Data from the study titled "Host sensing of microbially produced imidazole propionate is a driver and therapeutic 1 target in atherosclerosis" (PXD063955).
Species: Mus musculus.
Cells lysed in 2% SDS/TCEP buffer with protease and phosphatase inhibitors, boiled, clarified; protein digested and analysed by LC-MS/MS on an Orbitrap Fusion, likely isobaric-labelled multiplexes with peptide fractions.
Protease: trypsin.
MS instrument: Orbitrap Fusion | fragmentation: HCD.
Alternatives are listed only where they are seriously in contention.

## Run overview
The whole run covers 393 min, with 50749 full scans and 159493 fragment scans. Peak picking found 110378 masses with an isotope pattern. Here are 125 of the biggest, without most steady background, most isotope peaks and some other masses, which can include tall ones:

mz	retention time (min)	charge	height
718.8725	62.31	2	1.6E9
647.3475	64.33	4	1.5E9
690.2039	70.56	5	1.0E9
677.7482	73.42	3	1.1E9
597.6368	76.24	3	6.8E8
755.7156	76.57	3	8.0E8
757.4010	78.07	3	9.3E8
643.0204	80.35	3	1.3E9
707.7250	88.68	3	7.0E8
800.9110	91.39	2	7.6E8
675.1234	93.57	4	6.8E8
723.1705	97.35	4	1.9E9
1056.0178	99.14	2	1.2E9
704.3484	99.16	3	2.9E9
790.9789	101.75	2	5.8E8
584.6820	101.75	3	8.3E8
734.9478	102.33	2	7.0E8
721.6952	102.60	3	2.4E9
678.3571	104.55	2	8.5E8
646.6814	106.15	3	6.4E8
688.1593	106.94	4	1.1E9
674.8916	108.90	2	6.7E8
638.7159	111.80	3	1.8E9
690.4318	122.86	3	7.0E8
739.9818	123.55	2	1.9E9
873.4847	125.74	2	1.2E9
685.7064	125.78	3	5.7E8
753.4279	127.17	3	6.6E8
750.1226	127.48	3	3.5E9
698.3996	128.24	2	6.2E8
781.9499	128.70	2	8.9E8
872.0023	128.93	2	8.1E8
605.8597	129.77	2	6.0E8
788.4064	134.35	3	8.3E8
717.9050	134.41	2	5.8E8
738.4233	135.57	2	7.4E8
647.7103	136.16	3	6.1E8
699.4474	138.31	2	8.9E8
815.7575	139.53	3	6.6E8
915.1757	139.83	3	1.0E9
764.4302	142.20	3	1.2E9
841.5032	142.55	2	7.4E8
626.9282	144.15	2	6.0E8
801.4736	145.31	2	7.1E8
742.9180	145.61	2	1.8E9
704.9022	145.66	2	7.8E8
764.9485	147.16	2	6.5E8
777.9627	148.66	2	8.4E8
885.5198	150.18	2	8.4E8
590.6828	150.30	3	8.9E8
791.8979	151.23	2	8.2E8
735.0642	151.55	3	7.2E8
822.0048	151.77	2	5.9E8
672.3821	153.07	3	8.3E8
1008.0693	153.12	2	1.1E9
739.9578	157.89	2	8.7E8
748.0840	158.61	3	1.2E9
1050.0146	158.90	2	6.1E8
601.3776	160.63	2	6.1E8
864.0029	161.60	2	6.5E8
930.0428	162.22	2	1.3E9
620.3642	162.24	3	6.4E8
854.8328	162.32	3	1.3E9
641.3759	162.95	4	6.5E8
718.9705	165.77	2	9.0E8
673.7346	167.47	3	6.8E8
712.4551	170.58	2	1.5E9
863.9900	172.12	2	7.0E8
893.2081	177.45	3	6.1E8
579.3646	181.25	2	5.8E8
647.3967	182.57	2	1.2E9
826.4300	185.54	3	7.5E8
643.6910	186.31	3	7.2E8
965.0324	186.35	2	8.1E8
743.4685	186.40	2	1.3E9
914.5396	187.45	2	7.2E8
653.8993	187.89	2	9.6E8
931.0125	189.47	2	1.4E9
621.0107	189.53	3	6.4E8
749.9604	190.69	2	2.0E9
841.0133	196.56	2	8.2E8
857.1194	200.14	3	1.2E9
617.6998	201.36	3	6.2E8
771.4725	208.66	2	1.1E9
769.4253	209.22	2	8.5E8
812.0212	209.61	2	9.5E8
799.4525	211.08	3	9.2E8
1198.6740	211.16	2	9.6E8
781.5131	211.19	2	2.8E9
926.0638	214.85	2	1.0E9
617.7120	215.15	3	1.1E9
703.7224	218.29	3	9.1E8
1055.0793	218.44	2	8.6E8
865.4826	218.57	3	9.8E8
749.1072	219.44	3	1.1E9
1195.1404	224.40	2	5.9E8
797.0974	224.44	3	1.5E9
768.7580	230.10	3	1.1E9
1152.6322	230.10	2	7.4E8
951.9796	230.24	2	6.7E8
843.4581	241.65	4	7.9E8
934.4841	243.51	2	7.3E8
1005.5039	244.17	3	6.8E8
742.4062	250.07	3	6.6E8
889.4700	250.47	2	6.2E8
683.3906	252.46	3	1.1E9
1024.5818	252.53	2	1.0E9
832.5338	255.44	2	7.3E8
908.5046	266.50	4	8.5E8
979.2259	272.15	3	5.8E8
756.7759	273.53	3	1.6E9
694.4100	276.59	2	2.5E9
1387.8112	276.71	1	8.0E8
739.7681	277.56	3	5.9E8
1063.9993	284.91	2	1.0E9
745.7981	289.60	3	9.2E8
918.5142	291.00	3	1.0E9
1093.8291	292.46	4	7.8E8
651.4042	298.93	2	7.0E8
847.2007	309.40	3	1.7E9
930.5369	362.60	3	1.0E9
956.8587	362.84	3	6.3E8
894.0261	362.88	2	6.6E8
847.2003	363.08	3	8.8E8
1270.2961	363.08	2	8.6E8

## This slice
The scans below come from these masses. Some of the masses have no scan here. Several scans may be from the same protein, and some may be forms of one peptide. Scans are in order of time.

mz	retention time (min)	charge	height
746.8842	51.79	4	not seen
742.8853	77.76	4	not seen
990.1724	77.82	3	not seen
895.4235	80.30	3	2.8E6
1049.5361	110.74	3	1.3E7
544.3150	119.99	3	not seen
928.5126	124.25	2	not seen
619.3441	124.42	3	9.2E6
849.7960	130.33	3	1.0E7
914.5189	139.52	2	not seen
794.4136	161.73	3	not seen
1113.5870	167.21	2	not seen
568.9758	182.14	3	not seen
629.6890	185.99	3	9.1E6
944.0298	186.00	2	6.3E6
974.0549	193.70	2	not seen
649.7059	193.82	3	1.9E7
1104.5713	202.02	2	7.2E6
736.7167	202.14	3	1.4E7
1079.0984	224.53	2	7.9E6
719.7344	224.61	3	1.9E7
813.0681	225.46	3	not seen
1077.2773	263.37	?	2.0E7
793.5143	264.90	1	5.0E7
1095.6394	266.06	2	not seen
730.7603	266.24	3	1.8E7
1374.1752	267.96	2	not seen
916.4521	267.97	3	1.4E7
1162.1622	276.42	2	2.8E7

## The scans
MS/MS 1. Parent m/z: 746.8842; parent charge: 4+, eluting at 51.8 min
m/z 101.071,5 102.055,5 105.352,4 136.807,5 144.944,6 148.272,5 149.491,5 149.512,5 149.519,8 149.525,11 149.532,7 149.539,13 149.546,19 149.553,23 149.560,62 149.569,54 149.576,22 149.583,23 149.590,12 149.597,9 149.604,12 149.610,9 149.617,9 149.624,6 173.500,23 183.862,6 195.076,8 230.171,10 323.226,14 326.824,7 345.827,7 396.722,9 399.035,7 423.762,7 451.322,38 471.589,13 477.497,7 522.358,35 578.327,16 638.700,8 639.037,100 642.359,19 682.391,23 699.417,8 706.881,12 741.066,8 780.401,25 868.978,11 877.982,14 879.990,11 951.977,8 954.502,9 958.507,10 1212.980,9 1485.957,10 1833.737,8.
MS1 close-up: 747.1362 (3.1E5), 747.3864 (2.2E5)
Likeliest peptide: [TMTpro]-SSEDK[TMTpro]QEM[Oxidation]LQTEGSQC[Carbamidomethyl]AK[TMTpro]
Conf.: 90%
Protein: V-type proton ATPase subunit H (Atp6v1h, Q8BVE3)
Ion assignments:
y(1): 451.32
y(2): 522.36
y(3): 682.39
y(6): 954.50
b(5)(2+): 578.33
b(6)(2+): 642.36
b(7)(2+): 706.88
b(8)(2+): 780.40
imm. Q: 101.07
imm. E: 102.06

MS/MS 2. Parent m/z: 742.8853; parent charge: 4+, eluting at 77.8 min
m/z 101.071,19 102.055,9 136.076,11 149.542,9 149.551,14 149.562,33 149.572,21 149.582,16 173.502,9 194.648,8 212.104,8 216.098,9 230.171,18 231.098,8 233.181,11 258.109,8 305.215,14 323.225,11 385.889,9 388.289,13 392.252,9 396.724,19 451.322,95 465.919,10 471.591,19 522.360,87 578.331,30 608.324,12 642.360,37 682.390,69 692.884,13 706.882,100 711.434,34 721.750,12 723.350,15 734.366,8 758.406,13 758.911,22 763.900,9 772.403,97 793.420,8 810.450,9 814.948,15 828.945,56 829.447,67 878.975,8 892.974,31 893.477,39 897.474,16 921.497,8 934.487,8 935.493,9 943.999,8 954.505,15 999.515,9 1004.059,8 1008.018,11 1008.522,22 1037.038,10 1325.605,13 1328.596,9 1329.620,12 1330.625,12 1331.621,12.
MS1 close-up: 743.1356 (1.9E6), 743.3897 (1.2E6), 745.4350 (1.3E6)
Against scan 1, the neutral mass is about 16.00 Da lighter. Shared peaks include that scan's b(5)(2+), b(6)(2+), b(7)(2+), y(1), y(2), y(3) and y(6). Moved by the same mass, divided by the ion's charge: that scan's b(8)(2+) to 772.40.
Likeliest peptide: [TMTpro]-SSEDK[TMTpro]QEMLQTEGSQC[Carbamidomethyl]AK[TMTpro]
Conf.: 99%
Protein: V-type proton ATPase subunit H (Atp6v1h, Q8BVE3)
Ion assignments:
y(1): 451.32
y(2): 522.36
y(3): 682.39
y(4): 810.45
y(5): 897.47
y(6): 954.51
b(1): 392.25
b(3): 608.32
b(4): 723.35
b(5)(2+): 578.33
b(6)(2+): 642.36
b(7)(2+): 706.88
b(8)(2+): 772.40
b(9)(2+): 828.95
b(10)(2+): 892.97
b(12)(2+): 1008.02
y(4)-NH3: 793.42
b(11)-H2O(2+): 934.49
b(12)-NH3(2+): 999.52
int(SQ): 216.10
int(TE): 231.10
int(QE): 258.11
imm. Q: 101.07
imm. E: 102.06
intact tag: 305.22
b(9)(2+) iso1: 829.45
b(10)(2+) iso1: 893.48
b(12)(2+) iso1: 1008.52

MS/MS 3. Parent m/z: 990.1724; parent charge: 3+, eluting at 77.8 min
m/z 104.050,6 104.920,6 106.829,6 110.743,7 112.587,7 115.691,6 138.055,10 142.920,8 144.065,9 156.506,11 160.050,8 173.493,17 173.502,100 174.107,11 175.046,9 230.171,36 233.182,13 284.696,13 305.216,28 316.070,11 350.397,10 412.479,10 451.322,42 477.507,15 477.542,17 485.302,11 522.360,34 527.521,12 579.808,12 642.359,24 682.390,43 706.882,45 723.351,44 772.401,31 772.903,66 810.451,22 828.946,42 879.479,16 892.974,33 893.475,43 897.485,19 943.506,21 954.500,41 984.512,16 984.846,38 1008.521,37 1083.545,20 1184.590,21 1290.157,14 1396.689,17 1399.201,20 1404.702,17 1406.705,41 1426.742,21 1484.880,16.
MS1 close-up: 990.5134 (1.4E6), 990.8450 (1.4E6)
The same neutral mass as scan 2, in a different charge state and at about the same time. Shared peaks include scan 2's b(9)(2+), b(10)(2+), y(1), y(2), y(3), y(4), y(5) and y(6).
Likeliest peptide: [TMTpro]-SSEDK[TMTpro]QEMLQTEGSQC[Carbamidomethyl]AK[TMTpro]
Conf.: 90%
Protein: V-type proton ATPase subunit H (Atp6v1h, Q8BVE3)
Ion assignments:
y(1): 451.32
y(2): 522.36
y(3): 682.39
y(4): 810.45
y(5): 897.49
y(6): 954.50
y(7): 1083.55
y(8): 1184.59
b(4): 723.35
b(6)(2+): 642.36
b(7)(2+): 706.88
b(8)(2+): 772.40
b(9)(2+): 828.95
b(10)(2+): 892.97
b(11)(2+): 943.51
y(5)-H2O: 879.48
parent-NH3(3+): 984.51
intact tag: 305.22
b(10)(2+) iso1: 893.48
parent-NH3(3+) iso1: 984.85

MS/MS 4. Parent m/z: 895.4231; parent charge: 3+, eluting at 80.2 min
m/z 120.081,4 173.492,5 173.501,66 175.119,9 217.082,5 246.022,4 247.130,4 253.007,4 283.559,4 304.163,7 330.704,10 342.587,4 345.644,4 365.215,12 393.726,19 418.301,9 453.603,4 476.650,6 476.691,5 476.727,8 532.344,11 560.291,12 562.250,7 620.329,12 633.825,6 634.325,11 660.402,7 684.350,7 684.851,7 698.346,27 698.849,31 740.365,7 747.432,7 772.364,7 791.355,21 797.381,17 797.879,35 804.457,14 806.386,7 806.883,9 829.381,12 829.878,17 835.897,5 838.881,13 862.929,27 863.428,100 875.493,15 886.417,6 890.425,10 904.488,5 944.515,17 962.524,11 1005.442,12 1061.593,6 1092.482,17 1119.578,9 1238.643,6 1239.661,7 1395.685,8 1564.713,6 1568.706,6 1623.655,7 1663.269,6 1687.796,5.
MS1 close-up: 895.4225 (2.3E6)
Likeliest peptide: [TMTpro]-LNQSGASVGTDEESDVTQEEER
Conf.: 99%
Protein: E3 SUMO-protein ligase RanBP2 (Ranbp2, Q9ERU9)
Ion assignments:
y(1): 175.12
y(2): 304.16
y(4): 562.25
y(6): 791.36
y(7): 890.43
y(8): 1005.44
y(9): 1092.48
y(14): 1623.66
b(1): 418.30
b(2): 532.34
b(3): 660.40
b(4): 747.43
b(5): 804.46
b(6): 875.49
b(7): 962.52
b(8): 1061.59
b(7)-H2O: 944.52

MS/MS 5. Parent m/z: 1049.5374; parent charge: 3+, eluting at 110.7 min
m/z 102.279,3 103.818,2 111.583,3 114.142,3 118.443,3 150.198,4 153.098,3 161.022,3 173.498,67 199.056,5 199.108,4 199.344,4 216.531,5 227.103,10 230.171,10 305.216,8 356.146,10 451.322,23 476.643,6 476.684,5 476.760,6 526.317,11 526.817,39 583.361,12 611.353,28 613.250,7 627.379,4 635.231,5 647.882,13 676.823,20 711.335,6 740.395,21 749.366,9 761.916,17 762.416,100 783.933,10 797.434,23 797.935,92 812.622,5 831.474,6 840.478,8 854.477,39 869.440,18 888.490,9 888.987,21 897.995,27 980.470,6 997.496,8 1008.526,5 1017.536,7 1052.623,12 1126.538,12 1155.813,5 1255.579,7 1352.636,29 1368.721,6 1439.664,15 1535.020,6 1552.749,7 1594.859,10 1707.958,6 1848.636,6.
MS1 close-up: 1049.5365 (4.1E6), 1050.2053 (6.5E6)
Likeliest peptide: [TMTpro]-K[TMTpro]AEDIENDALSPEEQEEC[Carbamidomethyl]K[TMTpro]
Conf.: 99%
Protein: E3 SUMO-protein ligase RanBP2 (Ranbp2, Q9ERU9)
Ion assignments:
y(1): 451.32
y(2): 611.35
y(3): 740.40
y(4): 869.44
y(5): 997.50
y(6): 1126.54
y(7): 1255.58
y(8): 1352.64
y(8)(2+): 676.82
y(9): 1439.66
y(10): 1552.75
b(4): 1052.62
b(4)(2+): 526.82
b(5)(2+): 583.36
b(6)(2+): 647.88
b(8)(2+): 762.42
b(9): 1594.86
b(9)(2+): 797.94
b(10): 1707.96
b(10)(2+): 854.48
b(11)(2+): 898.00
y(5)-NH3: 980.47
y(9)-H2O(2+): 711.34
b(11)-H2O(2+): 888.99
int(PE-CO): 199.11
int(PE): 227.10
int(PEE): 356.15
int(PEEQE): 613.25
intact tag: 305.22

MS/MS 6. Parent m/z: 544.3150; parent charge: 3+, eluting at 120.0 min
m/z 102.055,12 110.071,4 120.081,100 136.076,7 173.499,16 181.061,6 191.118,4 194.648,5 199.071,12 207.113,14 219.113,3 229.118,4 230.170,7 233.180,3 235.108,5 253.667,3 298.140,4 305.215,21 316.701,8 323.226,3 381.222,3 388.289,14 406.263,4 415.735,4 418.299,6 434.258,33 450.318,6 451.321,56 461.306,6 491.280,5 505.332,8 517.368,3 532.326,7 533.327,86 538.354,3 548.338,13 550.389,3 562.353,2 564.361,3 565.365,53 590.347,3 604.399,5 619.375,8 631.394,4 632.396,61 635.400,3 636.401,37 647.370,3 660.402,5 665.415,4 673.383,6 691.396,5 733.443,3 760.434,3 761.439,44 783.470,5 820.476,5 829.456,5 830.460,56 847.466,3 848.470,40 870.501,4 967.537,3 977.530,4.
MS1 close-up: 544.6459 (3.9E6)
Likeliest peptide: [TMTpro]-EVVESFANK[TMTpro]
Conf.: 99%
Protein: E3 SUMO-protein ligase RanBP2 (Ranbp2, Q9ERU9)
Ion assignments:
y(1): 451.32
y(2): 565.37
y(3): 636.40
y(4): 783.47
y(5): 870.50
b(1): 434.26
b(2): 533.33
b(3): 632.40
b(4): 761.44
b(5): 848.47
y(2)-NH3: 548.34
y(3)-NH3: 619.38
b(5)-H2O: 830.46
b(6)-H2O: 977.53
a(1): 406.26
a(2): 505.33
a(3): 604.40
a(4): 733.44
a(5): 820.48
int(FA-CO): 191.12
int(SF-CO): 207.11
int(FA): 219.11
int(VE): 229.12
int(SF): 235.11
imm. E: 102.06
imm. F: 120.08
intact tag: 305.22

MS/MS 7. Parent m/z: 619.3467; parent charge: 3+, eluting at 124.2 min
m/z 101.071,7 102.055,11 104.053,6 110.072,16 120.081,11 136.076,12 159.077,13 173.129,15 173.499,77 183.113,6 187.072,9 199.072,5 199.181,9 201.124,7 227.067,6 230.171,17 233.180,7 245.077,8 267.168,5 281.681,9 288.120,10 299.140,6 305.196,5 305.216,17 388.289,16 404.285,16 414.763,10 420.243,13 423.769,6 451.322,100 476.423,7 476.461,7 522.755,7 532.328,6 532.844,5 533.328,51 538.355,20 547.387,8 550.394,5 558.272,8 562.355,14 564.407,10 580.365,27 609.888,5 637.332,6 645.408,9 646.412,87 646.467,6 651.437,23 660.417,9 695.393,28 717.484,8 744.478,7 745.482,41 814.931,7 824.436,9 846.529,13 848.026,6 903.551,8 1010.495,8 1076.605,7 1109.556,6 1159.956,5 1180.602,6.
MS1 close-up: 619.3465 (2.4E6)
Likeliest peptide: [TMTpro]-VELVTGEEDEK[TMTpro]
Conf.: 90%
Protein: E3 SUMO-protein ligase RanBP2 (Ranbp2, Q9ERU9)
Ion assignments:
y(1): 451.32
y(2): 580.37
y(3): 695.39
y(4): 824.44
y(6): 1010.50
b(1): 404.29
b(2): 533.33
b(3): 646.41
b(4): 745.48
b(5): 846.53
b(6): 903.55
y(2)-H2O: 562.36
y(2)-H2O(2+): 281.68
a(4): 717.48
int(TG): 159.08
int(VT-CO): 173.13
int(VT-H2O): 183.11
int(GE): 187.07
int(VT): 201.12
int(ED-H2O): 227.07
int(ED): 245.08
int(TGE): 288.12
imm. E: 102.06
intact tag: 305.22

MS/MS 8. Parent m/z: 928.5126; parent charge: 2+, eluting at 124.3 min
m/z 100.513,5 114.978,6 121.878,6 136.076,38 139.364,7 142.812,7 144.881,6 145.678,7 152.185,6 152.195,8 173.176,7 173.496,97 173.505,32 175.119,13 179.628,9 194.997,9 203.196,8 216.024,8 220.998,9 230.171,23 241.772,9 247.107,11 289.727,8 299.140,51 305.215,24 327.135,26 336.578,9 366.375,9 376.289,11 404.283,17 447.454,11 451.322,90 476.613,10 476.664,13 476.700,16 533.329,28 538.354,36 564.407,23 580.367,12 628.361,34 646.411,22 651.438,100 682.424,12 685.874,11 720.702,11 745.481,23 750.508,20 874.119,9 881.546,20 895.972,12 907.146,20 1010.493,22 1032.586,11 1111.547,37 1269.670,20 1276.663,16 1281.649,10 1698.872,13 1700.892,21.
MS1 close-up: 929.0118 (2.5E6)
Same neutral mass as scan 7, at another charge and at about the same time. The peaks in common include scan 7's b(1), b(2), b(3), b(4), y(1), y(2) and y(6).
Likeliest peptide: [TMTpro]-VELVTGEEDEK[TMTpro]
Conf.: 99%
Protein: E3 SUMO-protein ligase RanBP2 (Ranbp2, Q9ERU9)
Ion assignments:
y(1): 451.32
y(2): 580.37
y(6): 1010.49
y(7): 1111.55
b(1): 404.28
b(2): 533.33
b(3): 646.41
b(4): 745.48
b(7): 1032.59
b(9): 1276.66
a(1): 376.29
intact tag: 305.22

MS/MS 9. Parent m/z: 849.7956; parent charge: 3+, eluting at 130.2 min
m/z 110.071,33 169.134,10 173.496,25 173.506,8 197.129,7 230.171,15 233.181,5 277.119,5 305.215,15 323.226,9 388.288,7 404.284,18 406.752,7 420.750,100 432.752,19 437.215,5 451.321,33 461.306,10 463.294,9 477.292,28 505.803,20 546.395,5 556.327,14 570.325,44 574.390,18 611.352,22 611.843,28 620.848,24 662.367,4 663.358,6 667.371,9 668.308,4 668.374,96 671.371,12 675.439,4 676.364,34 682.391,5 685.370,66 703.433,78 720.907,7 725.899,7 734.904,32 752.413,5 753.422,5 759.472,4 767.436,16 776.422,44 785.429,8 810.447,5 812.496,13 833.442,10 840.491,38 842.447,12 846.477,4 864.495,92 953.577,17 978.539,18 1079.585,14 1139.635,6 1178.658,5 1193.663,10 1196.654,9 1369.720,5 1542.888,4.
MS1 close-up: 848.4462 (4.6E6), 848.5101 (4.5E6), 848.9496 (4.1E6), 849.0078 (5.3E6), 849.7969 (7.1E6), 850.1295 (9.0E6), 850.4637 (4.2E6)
Likeliest peptide: [TMTpro]-VGIEHIGETEVTNPVGC[Carbamidomethyl]K[TMTpro]
Conf.: 99%
Protein: E3 SUMO-protein ligase RanBP2 (Ranbp2, Q9ERU9)
Ion assignments:
y(1): 451.32
y(2): 611.35
y(3): 668.37
y(4): 767.44
y(5): 864.50
y(5)(2+): 432.75
y(6): 978.54
y(7): 1079.59
y(8): 1178.66
b(1): 404.28
b(2): 461.31
b(3): 574.39
b(4): 703.43
b(5): 840.49
b(5)(2+): 420.75
b(6): 953.58
b(6)(2+): 477.29
b(7)(2+): 505.80
b(8): 1139.64
b(8)(2+): 570.33
b(9)(2+): 620.85
b(10): 1369.72
b(10)(2+): 685.37
b(11)(2+): 734.90
b(12)(2+): 785.43
b(13)(2+): 842.45
b(9)-H2O(2+): 611.84
b(10)-H2O(2+): 676.36
b(11)-H2O(2+): 725.90
b(12)-H2O(2+): 776.42
b(13)-H2O(2+): 833.44
a(3): 546.40
a(4): 675.44
a(5): 812.50
int(PV-CO): 169.13
int(PV): 197.13
int(GIEH): 437.22
imm. H: 110.07
intact tag: 305.22

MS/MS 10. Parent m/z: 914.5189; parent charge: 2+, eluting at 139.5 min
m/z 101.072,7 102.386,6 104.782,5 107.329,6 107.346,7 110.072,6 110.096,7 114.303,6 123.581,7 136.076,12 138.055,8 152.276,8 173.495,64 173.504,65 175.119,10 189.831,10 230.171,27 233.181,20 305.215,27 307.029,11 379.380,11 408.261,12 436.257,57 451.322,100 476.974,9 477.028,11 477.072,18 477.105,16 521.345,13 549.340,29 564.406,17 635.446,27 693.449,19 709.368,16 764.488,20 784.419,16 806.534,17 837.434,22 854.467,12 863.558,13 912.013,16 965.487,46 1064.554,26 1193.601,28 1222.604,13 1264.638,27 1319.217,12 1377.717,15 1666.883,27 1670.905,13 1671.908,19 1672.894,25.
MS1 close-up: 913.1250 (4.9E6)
Likeliest peptide: [TMTpro]-MIC[Carbamidomethyl]QQVEAIK[TMTpro]
Conf.: 99%
Protein: E3 SUMO-protein ligase RanBP2 (Ranbp2, Q9ERU9)
Ion assignments:
y(1): 451.32
y(2): 564.41
y(3): 635.45
y(4): 764.49
y(5): 863.56
b(1): 436.26
b(2): 549.34
b(3): 709.37
b(4): 837.43
b(5): 965.49
b(6): 1064.55
b(7): 1193.60
b(8): 1264.64
b(9): 1377.72
a(1): 408.26
a(2): 521.35
imm. Q: 101.07
intact tag: 305.22

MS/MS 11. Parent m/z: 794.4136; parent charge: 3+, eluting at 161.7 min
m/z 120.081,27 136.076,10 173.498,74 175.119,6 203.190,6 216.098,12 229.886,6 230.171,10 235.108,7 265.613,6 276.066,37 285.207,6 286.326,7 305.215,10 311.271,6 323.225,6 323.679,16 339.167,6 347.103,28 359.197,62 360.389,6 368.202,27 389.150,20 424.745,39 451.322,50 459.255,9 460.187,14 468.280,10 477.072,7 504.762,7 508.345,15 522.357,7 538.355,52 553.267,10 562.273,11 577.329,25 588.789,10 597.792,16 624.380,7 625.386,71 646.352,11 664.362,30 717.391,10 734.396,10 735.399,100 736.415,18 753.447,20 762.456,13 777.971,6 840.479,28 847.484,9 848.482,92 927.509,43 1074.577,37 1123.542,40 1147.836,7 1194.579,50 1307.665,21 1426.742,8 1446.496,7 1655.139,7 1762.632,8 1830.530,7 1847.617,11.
Likeliest peptide: [TMTpro]-SGQSALC[Carbamidomethyl]DALFSSQSSK[TMTpro]
Conf.: 99%
Protein: E3 SUMO-protein ligase RanBP2 (Ranbp2, Q9ERU9)
Ion assignments:
y(1): 451.32
y(2): 538.36
y(3): 625.39
y(4): 753.45
y(5): 840.48
y(6): 927.51
y(7): 1074.58
b(3): 577.33
b(4): 664.36
b(5): 735.40
b(6): 848.48
b(8): 1123.54
b(9): 1194.58
b(10): 1307.67
y(4)-NH3: 736.42
b(4)-H2O: 646.35
b(5)-H2O: 717.39
int(QS): 216.10
int(FS): 235.11
int(C[Carbamidomethyl]D): 276.07
int(C[Carbamidomethyl]DA): 347.10
int(LC[Carbamidomethyl]D): 389.15
int(ALC[Carbamidomethyl]D): 460.19
imm. F: 120.08
intact tag: 305.22

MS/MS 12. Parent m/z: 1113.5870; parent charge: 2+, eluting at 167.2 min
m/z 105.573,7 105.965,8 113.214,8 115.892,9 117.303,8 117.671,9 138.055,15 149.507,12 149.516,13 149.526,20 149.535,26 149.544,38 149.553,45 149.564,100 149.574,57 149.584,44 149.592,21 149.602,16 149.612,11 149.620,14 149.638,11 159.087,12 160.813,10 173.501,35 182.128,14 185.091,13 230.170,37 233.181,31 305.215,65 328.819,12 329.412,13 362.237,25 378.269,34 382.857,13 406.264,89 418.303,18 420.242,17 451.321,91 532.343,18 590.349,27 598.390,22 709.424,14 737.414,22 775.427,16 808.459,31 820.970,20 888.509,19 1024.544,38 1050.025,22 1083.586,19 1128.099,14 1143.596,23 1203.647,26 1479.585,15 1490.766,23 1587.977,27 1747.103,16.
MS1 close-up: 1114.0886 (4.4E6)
Likeliest peptide: [TMTpro]-TPSFAFQGGSNTEFK[TMTpro]
Conf.: 99%
Protein: E3 SUMO-protein ligase RanBP2 (Ranbp2, Q9ERU9)
Ion assignments:
y(1): 451.32
y(2): 598.39
y(8): 1143.60
b(1): 406.26
b(3): 590.35
b(4): 737.41
b(5): 808.46
b(7): 1083.59
y(3)-H2O: 709.42
a(1): 378.27
intact tag: 305.22

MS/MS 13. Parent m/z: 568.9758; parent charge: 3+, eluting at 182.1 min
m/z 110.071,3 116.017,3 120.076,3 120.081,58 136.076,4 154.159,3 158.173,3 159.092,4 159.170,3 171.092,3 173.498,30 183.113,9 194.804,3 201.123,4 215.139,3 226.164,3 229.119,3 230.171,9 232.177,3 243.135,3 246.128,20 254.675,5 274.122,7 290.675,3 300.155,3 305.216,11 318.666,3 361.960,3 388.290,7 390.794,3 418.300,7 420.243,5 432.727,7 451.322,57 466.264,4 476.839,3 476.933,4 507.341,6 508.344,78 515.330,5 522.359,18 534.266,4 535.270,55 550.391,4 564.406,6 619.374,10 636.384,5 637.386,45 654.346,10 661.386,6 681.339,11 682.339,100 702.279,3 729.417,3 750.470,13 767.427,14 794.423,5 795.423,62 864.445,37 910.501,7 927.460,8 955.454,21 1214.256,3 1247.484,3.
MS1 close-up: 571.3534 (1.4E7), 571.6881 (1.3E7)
Likeliest peptide: [TMTpro]-DDFLC[Carbamidomethyl]LEGK[TMTpro]
Conf.: 99%
Protein: Plasma membrane calcium-transporting ATPase 4 (Atp2b4, Q6Q477)
Ion assignments:
y(1): 451.32
y(1)(2+): 226.16
y(2): 508.34
y(2)(2+): 254.68
y(3): 637.39
y(4): 750.47
y(5): 910.50
b(1): 420.24
b(2): 535.27
b(3): 682.34
b(4): 795.42
b(5): 955.45
y(3)-H2O: 619.37
a(3): 654.35
a(4): 767.43
a(5): 927.46
int(LE-CO): 215.14
int(LE): 243.14
int(LC[Carbamidomethyl]-CO): 246.13
int(LC[Carbamidomethyl]): 274.12
int(LEG): 300.16
imm. F: 120.08
intact tag: 305.22

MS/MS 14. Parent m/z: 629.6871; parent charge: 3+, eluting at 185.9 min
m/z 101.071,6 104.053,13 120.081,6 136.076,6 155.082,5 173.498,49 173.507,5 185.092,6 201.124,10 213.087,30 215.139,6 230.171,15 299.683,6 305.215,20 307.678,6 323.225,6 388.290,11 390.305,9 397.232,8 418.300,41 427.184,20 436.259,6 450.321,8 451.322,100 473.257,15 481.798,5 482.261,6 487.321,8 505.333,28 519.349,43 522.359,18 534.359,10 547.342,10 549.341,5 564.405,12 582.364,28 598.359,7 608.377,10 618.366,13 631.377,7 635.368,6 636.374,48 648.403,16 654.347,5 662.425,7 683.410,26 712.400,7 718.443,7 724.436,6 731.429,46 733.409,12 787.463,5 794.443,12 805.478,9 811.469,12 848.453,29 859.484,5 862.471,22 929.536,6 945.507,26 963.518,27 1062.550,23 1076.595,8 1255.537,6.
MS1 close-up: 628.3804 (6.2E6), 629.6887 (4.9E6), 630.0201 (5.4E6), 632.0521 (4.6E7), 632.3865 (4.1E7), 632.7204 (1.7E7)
Likeliest peptide: [TMTpro]-ITPDMTLQTMK[TMTpro]
Conf.: 90%
Protein: E3 SUMO-protein ligase RanBP2 (Ranbp2, Q9ERU9)
Ion assignments:
y(1): 451.32
y(2): 582.36
y(3): 683.41
y(4): 811.47
b(1): 418.30
b(2): 519.35
b(4): 731.43
b(5): 862.47
b(6): 963.52
b(7): 1076.60
y(4)-NH3: 794.44
y(4)-H2O(2+): 397.23
b(6)-H2O: 945.51
a(1): 390.31
int(PD-CO): 185.09
int(PD): 213.09
int(TL): 215.14
imm. Q: 101.07
imm. M: 104.05
intact tag: 305.22

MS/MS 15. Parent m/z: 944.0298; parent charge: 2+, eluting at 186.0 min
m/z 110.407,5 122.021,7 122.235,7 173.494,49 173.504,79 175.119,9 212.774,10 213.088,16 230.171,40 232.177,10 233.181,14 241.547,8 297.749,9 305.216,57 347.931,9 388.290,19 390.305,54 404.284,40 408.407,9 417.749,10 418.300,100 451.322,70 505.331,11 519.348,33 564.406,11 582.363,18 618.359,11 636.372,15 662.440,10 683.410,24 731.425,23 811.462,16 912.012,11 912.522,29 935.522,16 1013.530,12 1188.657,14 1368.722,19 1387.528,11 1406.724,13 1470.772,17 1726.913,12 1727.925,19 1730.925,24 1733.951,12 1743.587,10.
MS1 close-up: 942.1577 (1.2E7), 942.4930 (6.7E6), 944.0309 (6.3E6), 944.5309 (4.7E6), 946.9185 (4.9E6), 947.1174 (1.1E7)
Same neutral mass as scan 14, in a different charge state and at about the same time. Shared peaks include that scan's b(1), b(2), b(4), y(1), y(2), y(3) and y(4).
Likeliest peptide: [TMTpro]-ITPDMTLQTMK[TMTpro]
Conf.: 99%
Protein: E3 SUMO-protein ligase RanBP2 (Ranbp2, Q9ERU9)
Ion assignments:
y(1): 451.32
y(2): 582.36
y(3): 683.41
y(4): 811.46
y(9): 1368.72
b(1): 418.30
b(2): 519.35
b(4): 731.43
a(1): 390.31
parent-NH3(2+): 935.52
intact tag: 305.22

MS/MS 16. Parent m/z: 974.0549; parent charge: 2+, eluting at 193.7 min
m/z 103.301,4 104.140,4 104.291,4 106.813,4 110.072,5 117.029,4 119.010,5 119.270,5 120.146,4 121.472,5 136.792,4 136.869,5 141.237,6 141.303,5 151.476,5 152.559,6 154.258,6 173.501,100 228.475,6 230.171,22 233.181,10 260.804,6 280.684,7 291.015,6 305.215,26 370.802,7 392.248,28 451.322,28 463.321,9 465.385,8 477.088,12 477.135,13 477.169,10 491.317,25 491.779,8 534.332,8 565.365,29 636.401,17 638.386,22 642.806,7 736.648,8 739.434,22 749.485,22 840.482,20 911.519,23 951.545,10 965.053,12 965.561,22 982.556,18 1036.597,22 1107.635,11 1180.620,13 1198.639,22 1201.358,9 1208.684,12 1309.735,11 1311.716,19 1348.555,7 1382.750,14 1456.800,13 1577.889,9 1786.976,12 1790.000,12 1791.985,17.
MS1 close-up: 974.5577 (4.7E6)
Likeliest peptide: [TMTpro]-SVFTTAASELANK[TMTpro]
Conf.: 99%
Protein: E3 SUMO-protein ligase RanBP2 (Ranbp2, Q9ERU9)
Ion assignments:
y(1): 451.32
y(2): 565.37
y(3): 636.40
y(4): 749.49
y(6): 965.56
y(7): 1036.60
y(8): 1107.64
y(9): 1208.68
y(10): 1309.74
y(11): 1456.80
b(1): 392.25
b(2): 491.32
b(3): 638.39
b(4): 739.43
b(5): 840.48
b(6): 911.52
b(7): 982.56
b(9): 1198.64
b(10): 1311.72
b(11): 1382.75
b(9)-H2O: 1180.62
a(2): 463.32
parent-H2O(2+): 965.05
intact tag: 305.22

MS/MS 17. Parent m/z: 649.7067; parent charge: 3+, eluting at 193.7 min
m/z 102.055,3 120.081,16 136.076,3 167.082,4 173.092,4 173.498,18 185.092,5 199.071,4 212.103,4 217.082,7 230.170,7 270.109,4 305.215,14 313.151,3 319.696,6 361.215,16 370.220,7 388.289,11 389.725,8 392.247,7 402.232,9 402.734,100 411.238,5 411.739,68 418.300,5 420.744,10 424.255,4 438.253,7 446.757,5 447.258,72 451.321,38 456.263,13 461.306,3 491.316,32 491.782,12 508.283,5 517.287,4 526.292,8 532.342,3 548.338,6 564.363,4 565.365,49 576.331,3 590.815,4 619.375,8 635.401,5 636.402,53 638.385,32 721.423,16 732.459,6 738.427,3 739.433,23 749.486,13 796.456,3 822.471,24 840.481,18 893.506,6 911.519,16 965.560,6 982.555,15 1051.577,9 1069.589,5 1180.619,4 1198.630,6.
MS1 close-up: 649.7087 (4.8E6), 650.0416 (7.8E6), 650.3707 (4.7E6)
The same neutral mass as scan 16, at another charge and at about the same time. Recurring here: that scan's b(6), b(7), b(9), y(1), y(2), y(3), y(4) and y(6).
Likeliest peptide: [TMTpro]-SVFTTAASELANK[TMTpro]
Conf.: 99%
Protein: E3 SUMO-protein ligase RanBP2 (Ranbp2, Q9ERU9)
Ion assignments:
y(1): 451.32
y(2): 565.37
y(3): 636.40
y(4): 749.49
y(6): 965.56
b(1): 392.25
b(2): 491.32
b(3): 638.39
b(4): 739.43
b(5): 840.48
b(6): 911.52
b(7): 982.56
b(8): 1069.59
b(9): 1198.63
y(2)-NH3: 548.34
y(3)-NH3: 619.38
y(4)-NH3: 732.46
b(4)-H2O: 721.42
b(5)-H2O: 822.47
b(6)-H2O: 893.51
b(8)-H2O: 1051.58
b(9)-H2O: 1180.62
int(TA): 173.09
int(SE-H2O): 199.07
int(SE): 217.08
imm. E: 102.06
imm. F: 120.08
intact tag: 305.22

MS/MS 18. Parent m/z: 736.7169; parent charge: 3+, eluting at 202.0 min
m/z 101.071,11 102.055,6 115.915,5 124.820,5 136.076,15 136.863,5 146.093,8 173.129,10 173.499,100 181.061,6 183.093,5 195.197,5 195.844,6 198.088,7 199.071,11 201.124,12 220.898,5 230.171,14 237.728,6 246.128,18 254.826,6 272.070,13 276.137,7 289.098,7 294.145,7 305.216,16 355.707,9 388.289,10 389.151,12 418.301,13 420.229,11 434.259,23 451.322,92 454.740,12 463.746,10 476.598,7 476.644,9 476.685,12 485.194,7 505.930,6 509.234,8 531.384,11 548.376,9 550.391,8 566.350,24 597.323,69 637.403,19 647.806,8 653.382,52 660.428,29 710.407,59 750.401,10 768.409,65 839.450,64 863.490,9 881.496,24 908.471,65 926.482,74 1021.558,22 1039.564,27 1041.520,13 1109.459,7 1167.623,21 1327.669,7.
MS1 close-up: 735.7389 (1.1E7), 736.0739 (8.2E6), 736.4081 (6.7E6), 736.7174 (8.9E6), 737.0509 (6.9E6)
Likeliest peptide: [TMTpro]-EYLESLQC[Carbamidomethyl]LDSDK[TMTpro]
Conf.: 99%
Protein: E3 SUMO-protein ligase RanBP2 (Ranbp2, Q9ERU9)
Ion assignments:
y(1): 451.32
y(2): 566.35
y(3): 653.38
y(4): 768.41
y(5): 881.50
y(6): 1041.52
b(1): 434.26
b(2): 597.32
b(3): 710.41
b(4): 839.45
b(5): 926.48
b(6): 1039.56
b(7): 1167.62
b(8): 1327.67
y(4)-H2O: 750.40
y(5)-H2O: 863.49
b(5)-H2O: 908.47
b(6)-H2O: 1021.56
int(SL-CO): 173.13
int(SL): 201.12
int(QC[Carbamidomethyl]): 289.10
int(C[Carbamidomethyl]LD): 389.15
imm. Q: 101.07
imm. E: 102.06
imm. Y: 136.08
intact tag: 305.22

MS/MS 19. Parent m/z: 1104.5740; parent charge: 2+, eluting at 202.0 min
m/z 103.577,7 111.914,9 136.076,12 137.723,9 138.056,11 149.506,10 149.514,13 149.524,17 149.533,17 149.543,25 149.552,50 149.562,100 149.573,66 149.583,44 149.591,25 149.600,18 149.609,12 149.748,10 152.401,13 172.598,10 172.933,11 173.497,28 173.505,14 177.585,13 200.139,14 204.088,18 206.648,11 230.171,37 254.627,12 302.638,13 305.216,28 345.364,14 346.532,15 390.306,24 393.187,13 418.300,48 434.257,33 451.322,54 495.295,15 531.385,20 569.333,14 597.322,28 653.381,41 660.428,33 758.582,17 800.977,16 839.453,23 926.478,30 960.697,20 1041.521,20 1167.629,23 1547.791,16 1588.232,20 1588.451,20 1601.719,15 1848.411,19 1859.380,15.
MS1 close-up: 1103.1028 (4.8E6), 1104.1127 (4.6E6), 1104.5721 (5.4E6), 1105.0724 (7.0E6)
The same neutral mass as scan 18, at another charge and at about the same time. Recurring here: scan 18's b(1), b(2), b(4), b(5), b(7), y(1), y(3) and y(6).
Likeliest peptide: [TMTpro]-EYLESLQC[Carbamidomethyl]LDSDK[TMTpro]
Conf.: 99%
Protein: E3 SUMO-protein ligase RanBP2 (Ranbp2, Q9ERU9)
Ion assignments:
y(1): 451.32
y(3): 653.38
y(6): 1041.52
b(1): 434.26
b(2): 597.32
b(4): 839.45
b(5): 926.48
b(7): 1167.63
a(2): 569.33
imm. Y: 136.08
intact tag: 305.22

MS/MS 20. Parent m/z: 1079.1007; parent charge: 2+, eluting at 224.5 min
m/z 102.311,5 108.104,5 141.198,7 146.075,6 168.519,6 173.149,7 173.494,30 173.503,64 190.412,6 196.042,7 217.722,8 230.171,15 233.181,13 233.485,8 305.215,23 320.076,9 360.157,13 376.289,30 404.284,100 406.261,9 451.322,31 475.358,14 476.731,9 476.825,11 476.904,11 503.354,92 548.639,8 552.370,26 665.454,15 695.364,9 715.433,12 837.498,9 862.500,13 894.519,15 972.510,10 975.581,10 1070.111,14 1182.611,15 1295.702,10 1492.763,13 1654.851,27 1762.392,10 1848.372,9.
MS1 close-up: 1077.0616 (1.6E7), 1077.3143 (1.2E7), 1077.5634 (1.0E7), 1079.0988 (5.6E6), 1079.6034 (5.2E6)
Likeliest peptide: [TMTpro]-VVPDFIC[Carbamidomethyl]QGGDITK[TMTpro]
Conf.: 99%
Protein: E3 SUMO-protein ligase RanBP2 (Ranbp2, Q9ERU9)
Ion assignments:
y(1): 451.32
y(2): 552.37
y(3): 665.45
y(5): 837.50
y(6): 894.52
y(8): 1182.61
y(9): 1295.70
y(12): 1654.85
b(1): 404.28
b(2): 503.35
b(4): 715.43
b(5): 862.50
b(6): 975.58
a(1): 376.29
a(2): 475.36
int(PDF): 360.16
intact tag: 305.22

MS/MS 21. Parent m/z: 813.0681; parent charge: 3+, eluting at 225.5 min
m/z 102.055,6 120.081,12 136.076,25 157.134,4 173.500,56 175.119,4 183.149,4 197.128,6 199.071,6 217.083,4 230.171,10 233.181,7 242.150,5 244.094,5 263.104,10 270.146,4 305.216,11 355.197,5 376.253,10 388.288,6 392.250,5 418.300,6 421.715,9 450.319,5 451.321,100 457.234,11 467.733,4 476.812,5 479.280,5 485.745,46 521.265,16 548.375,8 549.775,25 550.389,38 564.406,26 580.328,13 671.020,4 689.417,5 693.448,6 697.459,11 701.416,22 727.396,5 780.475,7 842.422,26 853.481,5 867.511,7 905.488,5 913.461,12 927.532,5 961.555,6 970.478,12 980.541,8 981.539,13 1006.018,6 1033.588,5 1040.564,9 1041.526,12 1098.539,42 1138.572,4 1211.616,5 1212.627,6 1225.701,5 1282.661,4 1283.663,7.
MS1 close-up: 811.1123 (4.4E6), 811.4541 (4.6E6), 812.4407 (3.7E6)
Likeliest peptide: LGESVQDLSSFDEYSSELK[TMTpro]
Conf.: 90%
Protein: V-type proton ATPase subunit H (Atp6v1h, Q8BVE3)
Ion assignments:
y(1): 451.32
y(2): 564.41
y(3): 693.45
y(4): 780.48
y(5): 867.51
b(8): 842.42
imm. E: 102.06
imm. F: 120.08
imm. Y: 136.08
intact tag: 305.22

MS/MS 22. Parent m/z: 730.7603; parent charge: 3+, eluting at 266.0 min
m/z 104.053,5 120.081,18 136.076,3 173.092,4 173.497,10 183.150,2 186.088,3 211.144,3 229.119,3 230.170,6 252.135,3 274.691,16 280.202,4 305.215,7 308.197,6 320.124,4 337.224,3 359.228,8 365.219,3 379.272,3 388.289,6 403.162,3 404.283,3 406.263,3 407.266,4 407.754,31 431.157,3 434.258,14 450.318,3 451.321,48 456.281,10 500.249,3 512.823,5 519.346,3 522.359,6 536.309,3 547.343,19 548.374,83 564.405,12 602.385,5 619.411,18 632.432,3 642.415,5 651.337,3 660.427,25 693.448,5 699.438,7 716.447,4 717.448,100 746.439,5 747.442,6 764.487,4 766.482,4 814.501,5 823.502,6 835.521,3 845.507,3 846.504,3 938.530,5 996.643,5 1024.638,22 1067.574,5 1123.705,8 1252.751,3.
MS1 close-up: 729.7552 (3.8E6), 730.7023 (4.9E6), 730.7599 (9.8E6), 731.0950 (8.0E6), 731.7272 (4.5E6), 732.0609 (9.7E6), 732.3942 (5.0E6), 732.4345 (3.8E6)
Likeliest peptide: [TMTpro]-ELLGPPLVEN[Deamidated]GFAPK[TMTpro]
Conf.: 99%
Protein: E3 SUMO-protein ligase RanBP2 (Ranbp2, Q9ERU9)
Ion assignments:
y(1): 451.32
y(2): 548.37
y(2)(2+): 274.69
y(3): 619.41
y(4): 766.48
y(5): 823.50
y(6): 938.53
y(7): 1067.57
b(1): 434.26
b(2): 547.34
b(3): 660.43
b(4): 717.45
b(5): 814.50
b(7): 1024.64
b(8): 1123.71
b(9): 1252.75
y(3)-NH3: 602.39
b(3)-H2O: 642.42
b(4)-H2O: 699.44
a(1): 406.26
a(2): 519.35
a(3): 632.43
a(7): 996.64
int(PL-CO): 183.15
int(PL): 211.14
int(VE): 229.12
int(GPP): 252.14
int(PPL): 308.20
int(N[Deamidated]GF): 320.12
int(LGPP): 365.22
int(PPLV): 407.27
int(PPLVE): 536.31
int(PPLVEN[Deamidated]): 651.34
imm. F: 120.08
intact tag: 305.22

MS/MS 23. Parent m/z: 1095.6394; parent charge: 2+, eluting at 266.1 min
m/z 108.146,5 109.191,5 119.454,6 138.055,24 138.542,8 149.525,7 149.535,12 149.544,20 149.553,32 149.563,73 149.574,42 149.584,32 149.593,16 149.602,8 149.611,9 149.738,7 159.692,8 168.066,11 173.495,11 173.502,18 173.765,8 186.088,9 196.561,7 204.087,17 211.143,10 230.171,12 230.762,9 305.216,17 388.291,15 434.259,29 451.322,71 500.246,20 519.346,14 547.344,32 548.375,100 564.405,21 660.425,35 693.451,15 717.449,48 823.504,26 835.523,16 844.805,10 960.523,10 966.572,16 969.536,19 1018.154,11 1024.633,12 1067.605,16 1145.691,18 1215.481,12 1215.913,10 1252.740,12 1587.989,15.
The same neutral mass as scan 22, in a different charge state and at about the same time. Shared peaks include scan 22's b(1), b(2), b(3), b(4), b(7), y(1), y(2) and y(5).
Likeliest peptide: [TMTpro]-ELLGPPLVEN[Deamidated]GFAPK[TMTpro]
Conf.: 85%
Protein: E3 SUMO-protein ligase RanBP2 (Ranbp2, Q9ERU9)
Ion assignments:
y(1): 451.32
y(2): 548.38
y(5): 823.50
b(1): 434.26
b(2): 547.34
b(3): 660.43
b(4): 717.45
b(7): 1024.63
a(2): 519.35
intact tag: 305.22

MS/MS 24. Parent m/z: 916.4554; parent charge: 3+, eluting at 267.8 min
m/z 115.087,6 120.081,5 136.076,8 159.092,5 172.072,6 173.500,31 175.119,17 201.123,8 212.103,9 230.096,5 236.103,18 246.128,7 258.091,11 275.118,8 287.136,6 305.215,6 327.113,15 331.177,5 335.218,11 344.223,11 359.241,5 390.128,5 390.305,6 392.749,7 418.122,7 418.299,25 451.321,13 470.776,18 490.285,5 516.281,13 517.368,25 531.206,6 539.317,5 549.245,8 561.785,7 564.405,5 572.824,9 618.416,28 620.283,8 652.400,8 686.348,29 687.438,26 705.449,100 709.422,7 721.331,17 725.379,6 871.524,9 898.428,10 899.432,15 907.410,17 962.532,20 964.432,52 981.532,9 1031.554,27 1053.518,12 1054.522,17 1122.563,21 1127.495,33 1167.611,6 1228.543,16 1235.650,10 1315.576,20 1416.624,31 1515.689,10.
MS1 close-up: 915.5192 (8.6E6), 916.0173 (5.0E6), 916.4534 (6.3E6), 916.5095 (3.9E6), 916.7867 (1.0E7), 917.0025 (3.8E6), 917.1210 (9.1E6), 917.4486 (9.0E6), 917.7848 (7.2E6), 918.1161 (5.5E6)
Likeliest peptide: [TMTpro]-SFLGNDDIGNLDGQVPDPDDLAR
Conf.: 90%
Protein: E3 SUMO-protein ligase RanBP2 (Ranbp2, Q9ERU9)
Ion assignments:
y(1): 175.12
y(3): 359.24
y(6): 686.35
y(8): 898.43
b(2): 539.32
b(3): 652.40
b(4): 709.42
b(7): 1053.52
imm. F: 120.08
intact tag: 305.22
Further peaks fit a co-eluting peptide: [TMTpro]-LVTSPC[Carbamidomethyl]C[Carbamidomethyl]IVTSTYGWTANMER/3 at m/z 917.45, with b(2) 517.37, y(4) 549.25, b(3) 618.42, y(5) 620.28, b(4) 705.45, y(6) 721.33, y(7) 907.41, b(6) 962.53, y(8) 964.43, b(7) 1122.56, y(9) 1127.50, y(10) 1228.54, b(8) 1235.65, y(11) 1315.58, y(12) 1416.62, y(13) 1515.69

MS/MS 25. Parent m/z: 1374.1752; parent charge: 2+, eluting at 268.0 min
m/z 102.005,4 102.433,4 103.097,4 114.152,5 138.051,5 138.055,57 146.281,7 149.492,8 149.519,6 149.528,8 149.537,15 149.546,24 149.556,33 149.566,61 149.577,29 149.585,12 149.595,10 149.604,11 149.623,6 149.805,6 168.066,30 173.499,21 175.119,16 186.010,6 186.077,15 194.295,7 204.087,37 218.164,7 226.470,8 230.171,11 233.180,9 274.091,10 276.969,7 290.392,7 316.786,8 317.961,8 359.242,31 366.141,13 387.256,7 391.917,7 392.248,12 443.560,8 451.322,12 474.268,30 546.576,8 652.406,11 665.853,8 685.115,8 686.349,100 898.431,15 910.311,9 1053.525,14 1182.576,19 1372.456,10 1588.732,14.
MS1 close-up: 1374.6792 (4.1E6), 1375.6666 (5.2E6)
The same neutral mass as scan 24, at another charge and at about the same time. Recurring here: scan 24's b(3), b(7), y(1), y(3), y(6) and y(8).
Likeliest peptide: [TMTpro]-SFLGNDDIGNLDGQVPDPDDLAR
Conf.: 90%
Protein: E3 SUMO-protein ligase RanBP2 (Ranbp2, Q9ERU9)
Ion assignments:
y(1): 175.12
y(3): 359.24
y(4): 474.27
y(6): 686.35
y(8): 898.43
y(11): 1182.58
b(1): 392.25
b(3): 652.41
b(7): 1053.53

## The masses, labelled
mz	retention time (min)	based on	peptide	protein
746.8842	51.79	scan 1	[TMTpro]-SSEDK[TMTpro]QEM[Oxidation]LQTEGSQC[Carbamidomethyl]AK[TMTpro]	Atp6v1h
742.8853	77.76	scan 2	[TMTpro]-SSEDK[TMTpro]QEMLQTEGSQC[Carbamidomethyl]AK[TMTpro]	Atp6v1h
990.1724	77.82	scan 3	[TMTpro]-SSEDK[TMTpro]QEMLQTEGSQC[Carbamidomethyl]AK[TMTpro]	Atp6v1h
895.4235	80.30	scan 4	[TMTpro]-LNQSGASVGTDEESDVTQEEER	Ranbp2
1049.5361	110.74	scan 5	[TMTpro]-K[TMTpro]AEDIENDALSPEEQEEC[Carbamidomethyl]K[TMTpro]	Ranbp2
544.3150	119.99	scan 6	[TMTpro]-EVVESFANK[TMTpro]	Ranbp2
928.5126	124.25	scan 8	[TMTpro]-VELVTGEEDEK[TMTpro]	Ranbp2
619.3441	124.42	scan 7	[TMTpro]-VELVTGEEDEK[TMTpro]	Ranbp2
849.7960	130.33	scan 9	[TMTpro]-VGIEHIGETEVTNPVGC[Carbamidomethyl]K[TMTpro]	Ranbp2
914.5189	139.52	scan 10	[TMTpro]-MIC[Carbamidomethyl]QQVEAIK[TMTpro]	Ranbp2
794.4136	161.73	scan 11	[TMTpro]-SGQSALC[Carbamidomethyl]DALFSSQSSK[TMTpro]	Ranbp2
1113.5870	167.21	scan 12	[TMTpro]-TPSFAFQGGSNTEFK[TMTpro]	Ranbp2
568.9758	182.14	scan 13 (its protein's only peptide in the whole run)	[TMTpro]-DDFLC[Carbamidomethyl]LEGK[TMTpro]	Atp2b4 (rests on one peptide)
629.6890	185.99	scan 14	[TMTpro]-ITPDMTLQTMK[TMTpro]	Ranbp2
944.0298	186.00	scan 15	[TMTpro]-ITPDMTLQTMK[TMTpro]	Ranbp2
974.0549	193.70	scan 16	[TMTpro]-SVFTTAASELANK[TMTpro]	Ranbp2
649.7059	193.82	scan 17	[TMTpro]-SVFTTAASELANK[TMTpro]	Ranbp2
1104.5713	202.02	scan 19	[TMTpro]-EYLESLQC[Carbamidomethyl]LDSDK[TMTpro]	Ranbp2
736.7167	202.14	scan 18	[TMTpro]-EYLESLQC[Carbamidomethyl]LDSDK[TMTpro]	Ranbp2
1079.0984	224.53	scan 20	[TMTpro]-VVPDFIC[Carbamidomethyl]QGGDITK[TMTpro]	Ranbp2
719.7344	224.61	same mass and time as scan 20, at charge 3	[TMTpro]-VVPDFIC[Carbamidomethyl]QGGDITK[TMTpro]	Ranbp2
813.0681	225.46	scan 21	LGESVQDLSSFDEYSSELK[TMTpro]	Atp6v1h
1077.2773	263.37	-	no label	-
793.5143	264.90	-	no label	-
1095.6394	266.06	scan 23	[TMTpro]-ELLGPPLVEN[Deamidated]GFAPK[TMTpro]	Ranbp2
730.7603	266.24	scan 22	[TMTpro]-ELLGPPLVEN[Deamidated]GFAPK[TMTpro]	Ranbp2
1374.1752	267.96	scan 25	[TMTpro]-SFLGNDDIGNLDGQVPDPDDLAR	Ranbp2
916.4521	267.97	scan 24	[TMTpro]-SFLGNDDIGNLDGQVPDPDDLAR	Ranbp2
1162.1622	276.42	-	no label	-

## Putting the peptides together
- Scans 1, 2, 3 and 21: 2 peptides of V-type proton ATPase subunit H (Atp6v1h, Q8BVE3). These scans cover residues 58-75 and 342-360 of its 483 residues.
- Scans 4, 5, 6, 7, 8, 9, 10, 11, 12, 14, 15, 16, 17, 18, 19, 20, 22, 23, 24 and 25: 14 peptides of E3 SUMO-protein ligase RanBP2 (Ranbp2, Q9ERU9). These scans cover residues 213-225, 371-396, 399-421, 690-708, 813-822, 1134-1146, 1379-1393, 1704-1718, 1860-1870, 2121-2142, 2223-2233, 2610-2627 and 2945-2958 of its 3053 residues.